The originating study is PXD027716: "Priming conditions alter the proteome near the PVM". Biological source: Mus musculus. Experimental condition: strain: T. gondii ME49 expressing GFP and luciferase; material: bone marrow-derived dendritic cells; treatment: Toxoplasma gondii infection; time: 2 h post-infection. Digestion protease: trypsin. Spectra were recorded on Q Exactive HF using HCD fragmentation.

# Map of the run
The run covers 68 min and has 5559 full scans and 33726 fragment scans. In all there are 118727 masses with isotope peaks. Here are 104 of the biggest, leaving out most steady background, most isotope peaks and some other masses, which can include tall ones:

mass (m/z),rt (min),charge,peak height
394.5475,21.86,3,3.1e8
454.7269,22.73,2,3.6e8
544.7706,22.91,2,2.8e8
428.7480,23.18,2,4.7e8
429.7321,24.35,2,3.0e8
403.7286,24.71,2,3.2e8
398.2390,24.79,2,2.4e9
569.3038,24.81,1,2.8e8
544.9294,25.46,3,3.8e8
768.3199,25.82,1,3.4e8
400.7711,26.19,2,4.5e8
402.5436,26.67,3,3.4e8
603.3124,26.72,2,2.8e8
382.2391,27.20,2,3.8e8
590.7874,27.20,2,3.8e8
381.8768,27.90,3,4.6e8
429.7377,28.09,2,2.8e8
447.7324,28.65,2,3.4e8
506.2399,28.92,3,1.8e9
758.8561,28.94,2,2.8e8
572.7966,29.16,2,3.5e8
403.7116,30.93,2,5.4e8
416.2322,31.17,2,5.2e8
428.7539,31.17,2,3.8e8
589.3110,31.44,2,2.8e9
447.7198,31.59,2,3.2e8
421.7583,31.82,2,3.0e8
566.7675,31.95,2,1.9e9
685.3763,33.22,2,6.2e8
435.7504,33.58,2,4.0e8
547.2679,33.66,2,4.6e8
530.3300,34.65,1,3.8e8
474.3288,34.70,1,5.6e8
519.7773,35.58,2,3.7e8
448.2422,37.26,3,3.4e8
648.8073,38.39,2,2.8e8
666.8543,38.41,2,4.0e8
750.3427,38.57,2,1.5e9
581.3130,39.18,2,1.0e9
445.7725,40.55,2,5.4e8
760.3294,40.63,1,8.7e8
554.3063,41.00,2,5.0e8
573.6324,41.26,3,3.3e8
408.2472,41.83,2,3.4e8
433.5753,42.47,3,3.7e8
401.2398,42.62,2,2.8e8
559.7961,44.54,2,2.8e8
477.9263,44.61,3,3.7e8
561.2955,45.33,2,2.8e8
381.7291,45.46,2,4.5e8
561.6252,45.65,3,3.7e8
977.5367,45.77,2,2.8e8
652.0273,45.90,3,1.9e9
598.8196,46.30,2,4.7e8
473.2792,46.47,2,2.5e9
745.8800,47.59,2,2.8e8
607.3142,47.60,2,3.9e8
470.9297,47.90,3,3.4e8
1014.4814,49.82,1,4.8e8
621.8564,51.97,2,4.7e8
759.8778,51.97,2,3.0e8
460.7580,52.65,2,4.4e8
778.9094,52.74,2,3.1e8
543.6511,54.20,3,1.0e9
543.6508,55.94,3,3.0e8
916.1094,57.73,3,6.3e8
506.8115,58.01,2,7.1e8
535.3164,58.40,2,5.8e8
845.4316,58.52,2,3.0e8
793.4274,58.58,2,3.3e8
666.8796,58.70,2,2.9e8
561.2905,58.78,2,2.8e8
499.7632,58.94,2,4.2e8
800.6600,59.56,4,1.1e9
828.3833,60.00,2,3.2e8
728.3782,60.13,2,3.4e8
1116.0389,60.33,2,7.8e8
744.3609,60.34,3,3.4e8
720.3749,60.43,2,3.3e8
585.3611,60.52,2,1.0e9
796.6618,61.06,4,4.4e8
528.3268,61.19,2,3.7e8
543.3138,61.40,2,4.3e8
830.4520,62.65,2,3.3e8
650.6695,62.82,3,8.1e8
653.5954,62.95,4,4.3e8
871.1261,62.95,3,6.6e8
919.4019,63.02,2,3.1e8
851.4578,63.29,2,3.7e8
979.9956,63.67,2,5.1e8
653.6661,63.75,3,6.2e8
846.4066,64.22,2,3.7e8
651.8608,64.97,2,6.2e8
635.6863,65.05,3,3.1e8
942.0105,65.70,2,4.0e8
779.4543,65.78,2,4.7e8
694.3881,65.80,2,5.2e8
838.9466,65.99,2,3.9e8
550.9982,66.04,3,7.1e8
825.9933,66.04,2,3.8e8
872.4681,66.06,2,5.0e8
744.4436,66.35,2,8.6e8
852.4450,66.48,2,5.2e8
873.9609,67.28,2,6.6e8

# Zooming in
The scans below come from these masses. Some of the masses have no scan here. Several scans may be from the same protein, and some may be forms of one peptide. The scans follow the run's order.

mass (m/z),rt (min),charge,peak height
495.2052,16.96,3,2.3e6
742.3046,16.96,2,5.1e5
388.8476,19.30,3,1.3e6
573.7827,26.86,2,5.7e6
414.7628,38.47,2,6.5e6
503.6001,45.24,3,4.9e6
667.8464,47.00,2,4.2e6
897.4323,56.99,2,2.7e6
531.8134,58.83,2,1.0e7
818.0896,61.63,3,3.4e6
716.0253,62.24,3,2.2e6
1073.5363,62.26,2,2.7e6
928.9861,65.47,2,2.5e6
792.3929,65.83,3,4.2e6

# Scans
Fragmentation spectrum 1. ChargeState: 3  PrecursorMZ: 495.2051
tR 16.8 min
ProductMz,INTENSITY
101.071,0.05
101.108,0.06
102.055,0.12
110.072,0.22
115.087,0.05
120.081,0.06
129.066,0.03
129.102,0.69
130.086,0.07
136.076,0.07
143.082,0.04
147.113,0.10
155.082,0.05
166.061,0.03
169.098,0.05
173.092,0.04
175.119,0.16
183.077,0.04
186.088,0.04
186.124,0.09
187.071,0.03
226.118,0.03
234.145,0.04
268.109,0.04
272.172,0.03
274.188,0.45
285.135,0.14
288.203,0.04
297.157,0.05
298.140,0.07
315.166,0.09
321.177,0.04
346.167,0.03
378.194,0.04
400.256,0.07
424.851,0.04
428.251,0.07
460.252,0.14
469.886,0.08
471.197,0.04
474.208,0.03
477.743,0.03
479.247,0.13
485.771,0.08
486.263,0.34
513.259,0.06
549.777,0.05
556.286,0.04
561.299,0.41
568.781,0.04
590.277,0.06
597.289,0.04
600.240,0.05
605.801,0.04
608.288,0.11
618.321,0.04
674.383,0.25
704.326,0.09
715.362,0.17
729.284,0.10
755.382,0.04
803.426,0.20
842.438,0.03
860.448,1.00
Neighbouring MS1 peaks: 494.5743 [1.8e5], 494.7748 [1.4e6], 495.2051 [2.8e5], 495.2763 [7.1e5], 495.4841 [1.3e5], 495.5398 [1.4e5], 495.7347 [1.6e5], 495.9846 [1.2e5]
Peak assignments:
147.11 → y1
234.15 → y2
321.18 → y3
479.25 → y5
608.29 → y6
285.14 → b2
471.20 → b4
600.24 → b5
729.28 → b6
129.10 → y1-H2O
130.09 → y1-NH3
590.28 → y6-H2O
101.11 → imm(K)
102.06 → imm(E)
110.07 → imm(H)
120.08 → imm(F)
Candidates:
* FHADEEM(+15.99)EGTSSK: 99%
Protein: Phosphatidylinositol 3,4,5-trisphosphate-dependent Rac exchanger 1 protein (Prex1, Q69ZK0)
Likely co-fragmented peptide: KGEITGEVR/2 at m/z 494.77, with y1 175.12, b2 186.12, y2 274.19, b3 315.17, b4 428.25, y4 460.25, y5 561.30, y6 674.38, b7 715.36, y7 803.43, y8 860.45

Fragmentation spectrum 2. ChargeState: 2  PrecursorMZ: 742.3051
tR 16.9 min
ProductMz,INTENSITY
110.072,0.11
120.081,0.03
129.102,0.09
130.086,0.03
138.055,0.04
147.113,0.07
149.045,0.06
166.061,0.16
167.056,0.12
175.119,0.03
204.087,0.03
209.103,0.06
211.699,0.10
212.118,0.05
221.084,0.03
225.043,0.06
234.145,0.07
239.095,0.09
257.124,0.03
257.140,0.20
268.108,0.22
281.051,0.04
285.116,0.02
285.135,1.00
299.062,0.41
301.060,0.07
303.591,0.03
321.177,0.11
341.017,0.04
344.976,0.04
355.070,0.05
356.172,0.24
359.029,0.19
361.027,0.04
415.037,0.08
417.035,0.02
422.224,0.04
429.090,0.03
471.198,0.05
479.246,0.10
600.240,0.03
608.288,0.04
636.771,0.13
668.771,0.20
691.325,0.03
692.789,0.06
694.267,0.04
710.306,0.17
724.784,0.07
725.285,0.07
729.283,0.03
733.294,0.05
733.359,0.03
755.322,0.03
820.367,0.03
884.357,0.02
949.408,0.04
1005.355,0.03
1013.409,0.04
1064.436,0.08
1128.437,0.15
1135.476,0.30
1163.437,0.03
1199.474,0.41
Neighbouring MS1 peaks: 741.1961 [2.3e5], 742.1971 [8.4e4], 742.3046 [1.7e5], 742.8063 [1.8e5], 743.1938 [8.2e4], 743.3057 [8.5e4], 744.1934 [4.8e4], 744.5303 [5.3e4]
Same neutral mass as scan 1, at another charge and at about the same time. The peaks in common include scan 1's b4, b5, b6, y1, y2, y3, y5 and y6.
Peak assignments:
147.11 → y1
234.15 → y2
321.18 → y3
422.22 → y4
479.25 → y5
608.29 → y6
755.32 → y7
1013.41 → y9
1128.44 → y10
1199.47 → y11
668.77 → y12^2
285.14 → b2
356.17 → b3
471.20 → b4
600.24 → b5
729.28 → b6
1005.36 → b8
1163.44 → b10
129.10 → y1-H2O
130.09 → y1-NH3
691.33 → y7-CH4SO
820.37 → y8-CH4SO
949.41 → y9-CH4SO
1064.44 → y10-CH4SO
1135.48 → y11-CH4SO
636.77 → y12-CH4SO^2
257.14 → a2
710.31 → p-CH4SO^2
733.29 → p-H2O^2
209.10 → int HA
110.07 → imm(H)
120.08 → imm(F)
Candidates:
* FHADEEM(+15.99)EGTSSK: 99%
Protein: Phosphatidylinositol 3,4,5-trisphosphate-dependent Rac exchanger 1 protein (Prex1, Q69ZK0)

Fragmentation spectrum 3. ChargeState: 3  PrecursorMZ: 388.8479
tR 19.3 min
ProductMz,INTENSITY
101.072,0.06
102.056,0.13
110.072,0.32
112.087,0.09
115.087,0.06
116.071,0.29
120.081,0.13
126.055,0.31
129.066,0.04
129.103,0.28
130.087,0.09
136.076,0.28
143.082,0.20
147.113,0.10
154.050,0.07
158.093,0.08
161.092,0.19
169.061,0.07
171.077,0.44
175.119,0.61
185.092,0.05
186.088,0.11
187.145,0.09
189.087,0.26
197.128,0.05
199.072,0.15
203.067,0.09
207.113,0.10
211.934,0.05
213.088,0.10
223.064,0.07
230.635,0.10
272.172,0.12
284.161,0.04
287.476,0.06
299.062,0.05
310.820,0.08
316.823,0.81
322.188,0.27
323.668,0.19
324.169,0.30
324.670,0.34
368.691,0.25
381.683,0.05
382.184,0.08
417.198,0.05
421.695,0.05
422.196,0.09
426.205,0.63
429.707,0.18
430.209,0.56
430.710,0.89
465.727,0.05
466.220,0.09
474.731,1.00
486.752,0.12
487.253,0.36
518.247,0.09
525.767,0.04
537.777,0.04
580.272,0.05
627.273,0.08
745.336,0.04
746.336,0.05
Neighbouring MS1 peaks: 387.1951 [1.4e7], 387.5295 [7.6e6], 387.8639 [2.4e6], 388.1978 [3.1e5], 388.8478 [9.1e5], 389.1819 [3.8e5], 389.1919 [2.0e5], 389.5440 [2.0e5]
Peak assignments:
175.12 → y1
322.19 → y2
580.27 → y4
368.69 → y5^2
426.21 → y6^2
474.73 → y7^2
316.82 → y7^3
518.25 → y8^2
158.09 → y1-NH3
417.20 → y6-H2O^2
465.73 → y7-H2O^2
466.22 → y7-NH3^2
199.07 → b2-H2O
102.06 → a1
189.09 → a2
627.27 → int PDREE
112.09 → imm(R-NH3)
120.08 → imm(F)
Candidates:
* ESPDREEFR: 99%
Protein: Poly(A) polymerase alpha (Papola, Q61183)

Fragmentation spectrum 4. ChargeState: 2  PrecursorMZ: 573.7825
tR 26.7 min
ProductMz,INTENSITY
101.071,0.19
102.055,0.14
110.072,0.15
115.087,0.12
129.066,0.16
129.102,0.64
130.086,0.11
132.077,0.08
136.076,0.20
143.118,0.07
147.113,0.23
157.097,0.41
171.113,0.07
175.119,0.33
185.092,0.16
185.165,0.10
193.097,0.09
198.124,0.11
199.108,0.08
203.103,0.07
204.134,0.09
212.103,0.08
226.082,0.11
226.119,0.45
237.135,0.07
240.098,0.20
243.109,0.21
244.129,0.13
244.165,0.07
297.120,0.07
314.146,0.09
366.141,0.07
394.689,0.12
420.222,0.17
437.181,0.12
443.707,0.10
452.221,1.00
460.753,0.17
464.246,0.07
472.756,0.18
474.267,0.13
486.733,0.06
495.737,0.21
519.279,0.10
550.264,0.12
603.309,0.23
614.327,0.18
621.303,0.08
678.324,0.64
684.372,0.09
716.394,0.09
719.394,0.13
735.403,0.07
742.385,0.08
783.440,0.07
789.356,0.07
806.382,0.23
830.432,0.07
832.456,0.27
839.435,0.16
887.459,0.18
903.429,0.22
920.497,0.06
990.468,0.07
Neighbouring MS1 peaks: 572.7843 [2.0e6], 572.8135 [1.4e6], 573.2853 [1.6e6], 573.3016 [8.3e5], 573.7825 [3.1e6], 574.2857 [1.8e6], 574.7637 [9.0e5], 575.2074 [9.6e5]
Peak assignments:
175.12 → y1
437.18 → y3
550.26 → y4
621.30 → y5
678.32 → y6
806.38 → y7
903.43 → y8
452.22 → y8^2
990.47 → y9
495.74 → y9^2
157.10 → b2
244.13 → b3
614.33 → y6-CH4SO
742.39 → y7-CH4SO
789.36 → y7-NH3
394.69 → y7-H2O^2
839.44 → y8-CH4SO
420.22 → y8-CH4SO^2
443.71 → y8-NH3^2
486.73 → y9-H2O^2
226.12 → b3-H2O
129.10 → a2
129.07 → int GA
185.09 → int SP
101.07 → imm(Q)
Candidates:
* GVSPQGAIM(+15.99)DR: 99%
Protein: Neutrophil cytosol factor 4 (Ncf4, P97369)

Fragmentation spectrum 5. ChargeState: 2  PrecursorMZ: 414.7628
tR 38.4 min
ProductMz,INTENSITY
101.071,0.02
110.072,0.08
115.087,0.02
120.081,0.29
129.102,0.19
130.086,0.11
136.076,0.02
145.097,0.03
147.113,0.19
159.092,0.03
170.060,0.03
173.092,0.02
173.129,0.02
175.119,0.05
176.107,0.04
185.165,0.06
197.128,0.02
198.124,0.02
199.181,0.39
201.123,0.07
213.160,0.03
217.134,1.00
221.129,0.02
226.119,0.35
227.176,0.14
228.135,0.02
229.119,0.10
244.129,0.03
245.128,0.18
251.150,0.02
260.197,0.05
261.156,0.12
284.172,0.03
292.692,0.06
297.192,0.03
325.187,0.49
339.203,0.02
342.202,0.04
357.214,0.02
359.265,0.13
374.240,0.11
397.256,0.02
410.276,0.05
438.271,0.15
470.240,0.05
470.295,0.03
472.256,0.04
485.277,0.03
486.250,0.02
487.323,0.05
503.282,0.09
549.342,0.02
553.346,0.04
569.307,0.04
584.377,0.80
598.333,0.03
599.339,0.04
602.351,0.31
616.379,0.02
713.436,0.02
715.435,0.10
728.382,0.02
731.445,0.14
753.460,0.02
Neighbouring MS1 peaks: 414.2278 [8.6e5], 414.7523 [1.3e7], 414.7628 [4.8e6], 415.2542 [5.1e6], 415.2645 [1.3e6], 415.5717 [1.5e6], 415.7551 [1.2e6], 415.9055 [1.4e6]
Peak assignments:
147.11 → y1
261.16 → y2
374.24 → y3
503.28 → y4
602.35 → y5
715.44 → y6
227.18 → b2
129.10 → y1-H2O
130.09 → y1-NH3
244.13 → y2-NH3
357.21 → y3-NH3
485.28 → y4-H2O
199.18 → a2
342.20 → int LVE
Candidates:
* LLVELNK: 99%
Protein: Phosphatidylinositol 3,4,5-trisphosphate-dependent Rac exchanger 1 protein (Prex1, Q69ZK0)

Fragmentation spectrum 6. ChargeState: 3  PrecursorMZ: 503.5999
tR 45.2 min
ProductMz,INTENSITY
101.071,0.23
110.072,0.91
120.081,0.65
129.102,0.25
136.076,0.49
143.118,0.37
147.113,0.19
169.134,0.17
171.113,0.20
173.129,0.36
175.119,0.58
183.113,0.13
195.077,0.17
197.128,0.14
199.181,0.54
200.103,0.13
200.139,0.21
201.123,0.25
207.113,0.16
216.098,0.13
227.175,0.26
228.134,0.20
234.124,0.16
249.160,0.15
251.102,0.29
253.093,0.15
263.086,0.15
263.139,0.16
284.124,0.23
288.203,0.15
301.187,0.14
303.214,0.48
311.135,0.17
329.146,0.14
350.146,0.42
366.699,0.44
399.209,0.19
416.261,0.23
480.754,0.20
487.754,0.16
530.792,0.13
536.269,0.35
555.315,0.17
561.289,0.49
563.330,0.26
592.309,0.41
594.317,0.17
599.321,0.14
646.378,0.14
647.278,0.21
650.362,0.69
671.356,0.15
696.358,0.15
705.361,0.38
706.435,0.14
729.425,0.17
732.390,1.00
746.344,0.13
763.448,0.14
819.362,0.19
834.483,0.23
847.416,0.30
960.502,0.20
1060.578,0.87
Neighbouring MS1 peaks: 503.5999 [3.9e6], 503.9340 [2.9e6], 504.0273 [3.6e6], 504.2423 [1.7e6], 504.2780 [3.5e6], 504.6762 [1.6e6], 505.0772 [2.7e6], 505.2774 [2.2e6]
Peak assignments:
175.12 → y1
288.20 → y2
416.26 → y3
563.33 → y4
650.36 → y5
763.45 → y6
834.48 → y7
1060.58 → y9
530.79 → y9^2
599.32 → y10^2
705.36 → y12^2
197.13 → b2
746.34 → b7
696.36 → y12-H2O^2
169.13 → a2
350.15 → int PDH
647.28 → int PDHPEA
101.07 → imm(Q)
110.07 → imm(H)
120.08 → imm(F)
Candidates:
* VPDHPEALSFQIR: 99%
Protein: Phosphatidylinositol 3,4,5-trisphosphate-dependent Rac exchanger 1 protein (Prex1, Q69ZK0)
Likely co-fragmented peptide: LLEAQVATGGIIDPVHSHR/4 at m/z 504.03, with b2 227.18, y3 399.21, y4 536.27, b5 555.32, y6 732.39, y7 847.42, y8 960.50

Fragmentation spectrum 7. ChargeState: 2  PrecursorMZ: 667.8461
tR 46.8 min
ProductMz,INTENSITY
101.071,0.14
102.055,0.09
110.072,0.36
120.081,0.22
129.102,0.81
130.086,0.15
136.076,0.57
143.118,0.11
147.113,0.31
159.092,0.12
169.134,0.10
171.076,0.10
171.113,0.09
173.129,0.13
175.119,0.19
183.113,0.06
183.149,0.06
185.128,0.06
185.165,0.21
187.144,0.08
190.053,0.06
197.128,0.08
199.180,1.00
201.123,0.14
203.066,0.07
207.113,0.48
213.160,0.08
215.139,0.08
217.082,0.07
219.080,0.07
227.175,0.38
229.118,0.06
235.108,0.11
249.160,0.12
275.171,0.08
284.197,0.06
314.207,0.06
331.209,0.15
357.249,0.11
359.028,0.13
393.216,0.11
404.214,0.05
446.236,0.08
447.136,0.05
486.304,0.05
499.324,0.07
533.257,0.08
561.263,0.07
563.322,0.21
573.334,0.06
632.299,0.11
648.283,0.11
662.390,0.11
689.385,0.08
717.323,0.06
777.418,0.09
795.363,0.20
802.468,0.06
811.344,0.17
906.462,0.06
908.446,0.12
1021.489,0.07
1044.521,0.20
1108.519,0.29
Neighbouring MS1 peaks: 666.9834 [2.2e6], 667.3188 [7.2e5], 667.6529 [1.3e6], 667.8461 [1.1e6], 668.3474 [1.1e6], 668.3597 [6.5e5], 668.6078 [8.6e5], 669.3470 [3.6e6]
Peak assignments:
147.11 → y1
393.22 → y3
563.32 → y5
662.39 → y6
777.42 → y7
906.46 → y8
1021.49 → y9
1108.52 → y10
227.18 → b2
314.21 → b3
129.10 → y1-H2O
130.09 → y1-NH3
499.32 → y5-CH4SO
1044.52 → y10-CH4SO
199.18 → a2
447.14 → int SDED
102.06 → imm(E)
Candidates:
* LLSDEDVGLM(+15.99)VK: 99%
Protein: Neutrophil cytosol factor 4 (Ncf4, P97369)
Likely co-fragmented peptide: SFGSSHIM(+15.99)QVIYADDVGR/3 at m/z 666.65, with y1 175.12, b2 235.11, y3 331.21, y4 446.24, y5 561.26, y6 632.30, y7 795.36, y8 908.45

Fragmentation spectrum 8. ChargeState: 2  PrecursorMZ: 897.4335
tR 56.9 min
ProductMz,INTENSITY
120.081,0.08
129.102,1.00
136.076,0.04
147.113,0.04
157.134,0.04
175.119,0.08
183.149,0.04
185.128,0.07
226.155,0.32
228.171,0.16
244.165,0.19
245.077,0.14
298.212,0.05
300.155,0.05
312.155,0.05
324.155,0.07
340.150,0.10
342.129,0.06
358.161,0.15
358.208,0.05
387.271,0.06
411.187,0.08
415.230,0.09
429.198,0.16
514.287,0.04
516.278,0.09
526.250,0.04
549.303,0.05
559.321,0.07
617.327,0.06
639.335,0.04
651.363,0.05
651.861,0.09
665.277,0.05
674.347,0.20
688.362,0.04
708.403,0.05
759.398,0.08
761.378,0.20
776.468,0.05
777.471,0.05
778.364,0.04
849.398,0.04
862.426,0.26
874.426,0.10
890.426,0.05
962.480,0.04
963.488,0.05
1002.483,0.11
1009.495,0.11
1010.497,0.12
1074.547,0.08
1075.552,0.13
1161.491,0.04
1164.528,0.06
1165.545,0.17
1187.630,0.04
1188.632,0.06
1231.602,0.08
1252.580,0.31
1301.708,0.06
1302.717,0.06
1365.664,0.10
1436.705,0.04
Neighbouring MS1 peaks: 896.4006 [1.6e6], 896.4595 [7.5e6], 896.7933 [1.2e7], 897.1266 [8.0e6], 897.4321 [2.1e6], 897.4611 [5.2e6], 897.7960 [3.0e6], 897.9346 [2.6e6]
Peak assignments:
175.12 → y1
387.27 → y3
559.32 → y5
688.36 → y6
759.40 → y7
874.43 → y8
1002.48 → y9
1165.55 → y10
1252.58 → y11
1365.66 → y12
1436.71 → y13
245.08 → b2
358.16 → b3
429.20 → b4
340.15 → b3-H2O
411.19 → b4-H2O
298.21 → int IAL
300.16 → int DIA
136.08 → imm(Y)
Candidates:
* EDIALSYQDAEGDLVR: 99%
Protein: Neutrophil cytosol factor 4 (Ncf4, P97369)

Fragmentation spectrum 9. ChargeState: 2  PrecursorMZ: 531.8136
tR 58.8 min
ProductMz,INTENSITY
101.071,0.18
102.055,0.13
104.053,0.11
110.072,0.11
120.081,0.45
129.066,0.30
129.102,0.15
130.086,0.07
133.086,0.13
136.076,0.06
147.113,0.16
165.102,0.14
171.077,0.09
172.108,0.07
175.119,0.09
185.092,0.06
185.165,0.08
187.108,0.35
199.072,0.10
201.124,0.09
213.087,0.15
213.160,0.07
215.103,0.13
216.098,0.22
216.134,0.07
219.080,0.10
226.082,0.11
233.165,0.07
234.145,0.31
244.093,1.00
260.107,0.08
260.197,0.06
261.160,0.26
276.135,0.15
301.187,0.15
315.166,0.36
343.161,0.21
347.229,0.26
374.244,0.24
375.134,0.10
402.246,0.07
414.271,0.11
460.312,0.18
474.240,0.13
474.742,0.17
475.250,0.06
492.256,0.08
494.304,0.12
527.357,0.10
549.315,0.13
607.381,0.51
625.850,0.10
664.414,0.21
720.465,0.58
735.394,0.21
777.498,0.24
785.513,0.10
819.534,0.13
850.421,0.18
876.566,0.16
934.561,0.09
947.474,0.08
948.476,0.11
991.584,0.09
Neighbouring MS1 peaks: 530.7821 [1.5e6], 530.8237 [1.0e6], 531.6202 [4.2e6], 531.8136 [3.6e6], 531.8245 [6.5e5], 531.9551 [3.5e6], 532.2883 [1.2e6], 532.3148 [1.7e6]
Peak assignments:
147.11 → y1
234.15 → y2
347.23 → y3
460.31 → y4
607.38 → y5
720.47 → y6
819.53 → y7
934.56 → y8
991.58 → y9
129.07 → b2
244.09 → b3
343.16 → b4
129.10 → y1-H2O
130.09 → y1-NH3
216.13 → y2-H2O
226.08 → b3-H2O
101.07 → a2
216.10 → a3
315.17 → a4
185.17 → int VI-CO
187.11 → int DV-CO
201.12 → int LS
213.16 → int VI
215.10 → int DV
233.17 → int IF-CO
261.16 → int IF
374.24 → int IFL
120.08 → imm(F)
Candidates:
* AGDVIFLLSK: 99%
Protein: Neutrophil cytosol factor 4 (Ncf4, P97369)
Likely co-fragmented peptide: IPDWFLNR/2 at m/z 530.78, with y1 175.12, y3 402.25, y4 549.32, y5 735.39, y6 850.42, y7 947.47

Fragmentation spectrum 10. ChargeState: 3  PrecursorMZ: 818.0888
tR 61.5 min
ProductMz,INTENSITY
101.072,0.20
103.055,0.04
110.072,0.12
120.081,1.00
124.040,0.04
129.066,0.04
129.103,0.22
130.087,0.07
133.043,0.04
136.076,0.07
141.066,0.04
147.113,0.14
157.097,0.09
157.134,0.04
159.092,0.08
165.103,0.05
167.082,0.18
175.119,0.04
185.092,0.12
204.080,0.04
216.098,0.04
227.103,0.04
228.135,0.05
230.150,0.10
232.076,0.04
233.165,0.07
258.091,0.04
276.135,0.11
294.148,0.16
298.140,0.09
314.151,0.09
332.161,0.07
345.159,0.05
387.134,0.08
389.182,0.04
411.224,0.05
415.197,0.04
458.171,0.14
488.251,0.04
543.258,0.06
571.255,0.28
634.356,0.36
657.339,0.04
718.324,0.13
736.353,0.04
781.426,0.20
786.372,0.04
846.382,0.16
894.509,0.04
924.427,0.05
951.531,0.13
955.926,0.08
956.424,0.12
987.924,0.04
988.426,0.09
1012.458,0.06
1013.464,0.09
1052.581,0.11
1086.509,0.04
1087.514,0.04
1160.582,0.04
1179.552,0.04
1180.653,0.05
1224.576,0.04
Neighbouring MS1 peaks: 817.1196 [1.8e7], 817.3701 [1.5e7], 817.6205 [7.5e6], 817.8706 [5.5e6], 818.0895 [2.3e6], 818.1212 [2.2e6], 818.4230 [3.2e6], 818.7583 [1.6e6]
Peak assignments:
147.11 → y1
634.36 → y6
781.43 → y7
894.51 → y8
951.53 → y9
1052.58 → y10
228.14 → b2
657.34 → b5
129.10 → y1-H2O
130.09 → y1-NH3
389.18 → int FPGS
415.20 → int DWL
488.25 → int PGSFV
101.07 → imm(Q)
120.08 → imm(F)
159.09 → imm(W)
Candidates:
* INKDWLEGTSQGATGIFPGSFVK: 90%
Protein: Neutrophil cytosol factor 4 (Ncf4, P97369)

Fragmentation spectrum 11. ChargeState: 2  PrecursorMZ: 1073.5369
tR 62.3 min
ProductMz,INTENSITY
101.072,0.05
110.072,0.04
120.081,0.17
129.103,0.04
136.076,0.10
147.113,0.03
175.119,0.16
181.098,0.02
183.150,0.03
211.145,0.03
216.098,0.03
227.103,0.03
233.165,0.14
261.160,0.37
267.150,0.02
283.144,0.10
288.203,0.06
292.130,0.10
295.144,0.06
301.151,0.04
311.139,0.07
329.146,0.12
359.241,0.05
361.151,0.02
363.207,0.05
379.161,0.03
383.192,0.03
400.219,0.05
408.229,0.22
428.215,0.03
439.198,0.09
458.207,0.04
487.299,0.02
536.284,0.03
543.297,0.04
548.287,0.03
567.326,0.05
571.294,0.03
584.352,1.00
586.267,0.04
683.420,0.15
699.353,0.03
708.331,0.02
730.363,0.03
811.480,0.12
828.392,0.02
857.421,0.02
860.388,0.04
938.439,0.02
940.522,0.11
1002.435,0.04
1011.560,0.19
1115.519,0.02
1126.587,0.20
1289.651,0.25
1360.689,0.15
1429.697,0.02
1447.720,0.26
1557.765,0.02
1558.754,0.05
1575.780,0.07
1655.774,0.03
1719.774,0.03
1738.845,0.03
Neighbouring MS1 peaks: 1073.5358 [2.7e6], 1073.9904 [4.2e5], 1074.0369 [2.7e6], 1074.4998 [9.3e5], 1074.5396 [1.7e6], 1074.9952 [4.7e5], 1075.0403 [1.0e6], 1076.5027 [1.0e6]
Peak assignments:
175.12 → y1
288.20 → y2
359.24 → y3
487.30 → y4
584.35 → y5
683.42 → y6
811.48 → y7
940.52 → y8
1011.56 → y9
1126.59 → y10
1289.65 → y11
1360.69 → y12
1447.72 → y13
1575.78 → y14
1738.85 → y15
261.16 → b2
408.23 → b3
571.29 → b4
699.35 → b5
857.42 → b7
567.33 → y5-NH3
1557.77 → y14-H2O
1558.75 → y14-NH3
233.17 → a2
543.30 → a4
216.10 → int QS
267.15 → int FF-CO
283.14 → int FY-CO
292.13 → int YQ
295.14 → int FF
311.14 → int FY
329.15 → int AEQ
361.15 → int YQS-H2O
379.16 → int YQS
428.22 → int AEQV
439.20 → int FYQ
458.21 → int FFY
586.27 → int FFYQ
101.07 → imm(Q)
120.08 → imm(F)
136.08 → imm(Y)
Candidates:
* IFFYQSAYDAEQVPQALR: 99%
Protein: Neutrophil cytosol factor 4 (Ncf4, P97369)

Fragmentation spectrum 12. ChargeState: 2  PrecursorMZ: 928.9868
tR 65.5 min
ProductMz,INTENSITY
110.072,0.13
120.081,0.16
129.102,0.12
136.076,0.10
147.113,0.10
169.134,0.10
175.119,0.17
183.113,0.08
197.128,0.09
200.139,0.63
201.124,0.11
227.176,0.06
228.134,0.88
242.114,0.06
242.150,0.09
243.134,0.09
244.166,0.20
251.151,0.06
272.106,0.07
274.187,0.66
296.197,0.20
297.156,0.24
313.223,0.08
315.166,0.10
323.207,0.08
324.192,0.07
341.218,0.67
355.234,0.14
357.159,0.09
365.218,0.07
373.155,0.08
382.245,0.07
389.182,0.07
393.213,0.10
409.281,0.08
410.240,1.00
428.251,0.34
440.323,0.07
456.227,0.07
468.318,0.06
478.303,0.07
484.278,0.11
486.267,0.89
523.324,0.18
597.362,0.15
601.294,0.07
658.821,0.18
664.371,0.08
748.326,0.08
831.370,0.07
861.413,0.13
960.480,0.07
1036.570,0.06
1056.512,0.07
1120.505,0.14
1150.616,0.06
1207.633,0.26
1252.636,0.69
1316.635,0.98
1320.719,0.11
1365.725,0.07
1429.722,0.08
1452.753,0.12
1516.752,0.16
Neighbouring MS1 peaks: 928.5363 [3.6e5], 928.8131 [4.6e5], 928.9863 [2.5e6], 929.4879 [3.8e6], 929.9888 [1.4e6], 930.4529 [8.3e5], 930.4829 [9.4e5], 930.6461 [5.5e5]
Peak assignments:
175.12 → y1
274.19 → y2
486.27 → y4
601.29 → y5
748.33 → y6
861.41 → y7
960.48 → y8
1120.51 → y9
1316.64 → y11
658.82 → y11^2
1429.72 → y12
1516.75 → y13
228.13 → b2
341.22 → b3
428.25 → b4
1056.51 → y9-CH4SO
1252.64 → y11-CH4SO
1365.73 → y12-CH4SO
1452.75 → y13-CH4SO
323.21 → b3-H2O
324.19 → b3-NH3
410.24 → b4-H2O
523.32 → b5-H2O
200.14 → a2
313.22 → a3
169.13 → int PV-CO
183.11 → int LS-H2O
197.13 → int PV
201.12 → int LS
227.18 → int LL
357.16 → int PVC(+57.02)
456.23 → int PVC(+57.02)V
Candidates:
* NLLSLPVC(+57.02)VLM(+15.99)DPDVR: 99%
Protein: Neutrophil cytosol factor 4 (Ncf4, P97369)

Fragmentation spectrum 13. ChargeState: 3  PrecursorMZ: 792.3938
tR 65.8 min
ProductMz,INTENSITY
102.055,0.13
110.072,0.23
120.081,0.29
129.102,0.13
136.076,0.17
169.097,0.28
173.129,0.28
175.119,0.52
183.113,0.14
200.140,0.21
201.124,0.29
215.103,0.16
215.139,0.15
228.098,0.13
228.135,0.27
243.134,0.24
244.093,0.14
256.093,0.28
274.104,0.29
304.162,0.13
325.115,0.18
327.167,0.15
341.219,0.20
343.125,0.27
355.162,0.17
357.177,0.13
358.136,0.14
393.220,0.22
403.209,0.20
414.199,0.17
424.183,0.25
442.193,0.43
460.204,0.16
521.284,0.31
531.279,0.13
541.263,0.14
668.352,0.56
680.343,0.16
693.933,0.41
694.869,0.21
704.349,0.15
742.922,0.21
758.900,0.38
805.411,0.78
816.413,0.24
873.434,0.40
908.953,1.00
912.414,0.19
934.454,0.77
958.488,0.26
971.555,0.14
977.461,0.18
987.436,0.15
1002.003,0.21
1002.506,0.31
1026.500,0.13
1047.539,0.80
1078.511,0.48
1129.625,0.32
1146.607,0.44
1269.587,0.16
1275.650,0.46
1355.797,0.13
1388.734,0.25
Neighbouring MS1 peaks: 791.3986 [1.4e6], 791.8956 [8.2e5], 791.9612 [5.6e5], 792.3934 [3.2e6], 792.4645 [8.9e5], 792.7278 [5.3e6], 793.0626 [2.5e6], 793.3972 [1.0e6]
Peak assignments:
175.12 → y1
521.28 → y4
668.35 → y5
805.41 → y6
403.21 → y6^2
934.45 → y7
1047.54 → y8
1146.61 → y9
1275.65 → y10
1388.73 → y11
694.87 → y11^2
758.90 → y13^2
816.41 → y14^2
873.43 → y15^2
908.95 → y16^2
958.49 → y17^2
1002.00 → y18^2
215.10 → b2
460.20 → b5
987.44 → b11
355.16 → b4-H2O
442.19 → b5-H2O
541.26 → b6-H2O
215.14 → int LE-CO
243.13 → int LE
244.09 → int DGA
256.09 → int N(+0.98)GT-H2O
274.10 → int N(+0.98)GT
357.18 → int DGAL
358.14 → int ANDG
102.06 → imm(E)
110.07 → imm(H)
120.08 → imm(F)
1002.51 → y18^2 isotope
Candidates:
* VN(+0.98)GTSVANDGALEVLEHFQAFR: 98%
Protein: Phosphatidylinositol 3,4,5-trisphosphate-dependent Rac exchanger 1 protein (Prex1, Q69ZK0)

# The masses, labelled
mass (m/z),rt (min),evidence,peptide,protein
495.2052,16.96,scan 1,FHADEEM(+15.99)EGTSSK,Prex1
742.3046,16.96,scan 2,FHADEEM(+15.99)EGTSSK,Prex1
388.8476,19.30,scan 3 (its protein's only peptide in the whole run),ESPDREEFR,Papola (rests on one peptide)
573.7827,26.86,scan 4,GVSPQGAIM(+15.99)DR,Ncf4
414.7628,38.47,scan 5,LLVELNK,Prex1
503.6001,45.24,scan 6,VPDHPEALSFQIR,Prex1
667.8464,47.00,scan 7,LLSDEDVGLM(+15.99)VK,Ncf4
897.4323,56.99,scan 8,EDIALSYQDAEGDLVR,Ncf4
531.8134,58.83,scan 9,AGDVIFLLSK,Ncf4
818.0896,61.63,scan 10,INKDWLEGTSQGATGIFPGSFVK,Ncf4
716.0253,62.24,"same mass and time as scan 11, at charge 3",IFFYQSAYDAEQVPQALR,Ncf4
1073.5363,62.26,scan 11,IFFYQSAYDAEQVPQALR,Ncf4
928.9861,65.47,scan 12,NLLSLPVC(+57.02)VLM(+15.99)DPDVR,Ncf4
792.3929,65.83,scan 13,VN(+0.98)GTSVANDGALEVLEHFQAFR,Prex1

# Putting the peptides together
- Scans 1, 2, 5, 6 and 13: 4 peptides of Phosphatidylinositol 3,4,5-trisphosphate-dependent Rac exchanger 1 protein (Prex1, Q69ZK0). These scans cover residues 153-159, 590-602, 707-719 and 749-770 of its 1650 residues.
- Scans 4, 7, 8, 9, 10, 11 and 12: 7 peptides of Neutrophil cytosol factor 4 (Ncf4, P97369). These scans cover residues 115-148, 159-169, 193-225 and 281-308 of its 339 residues.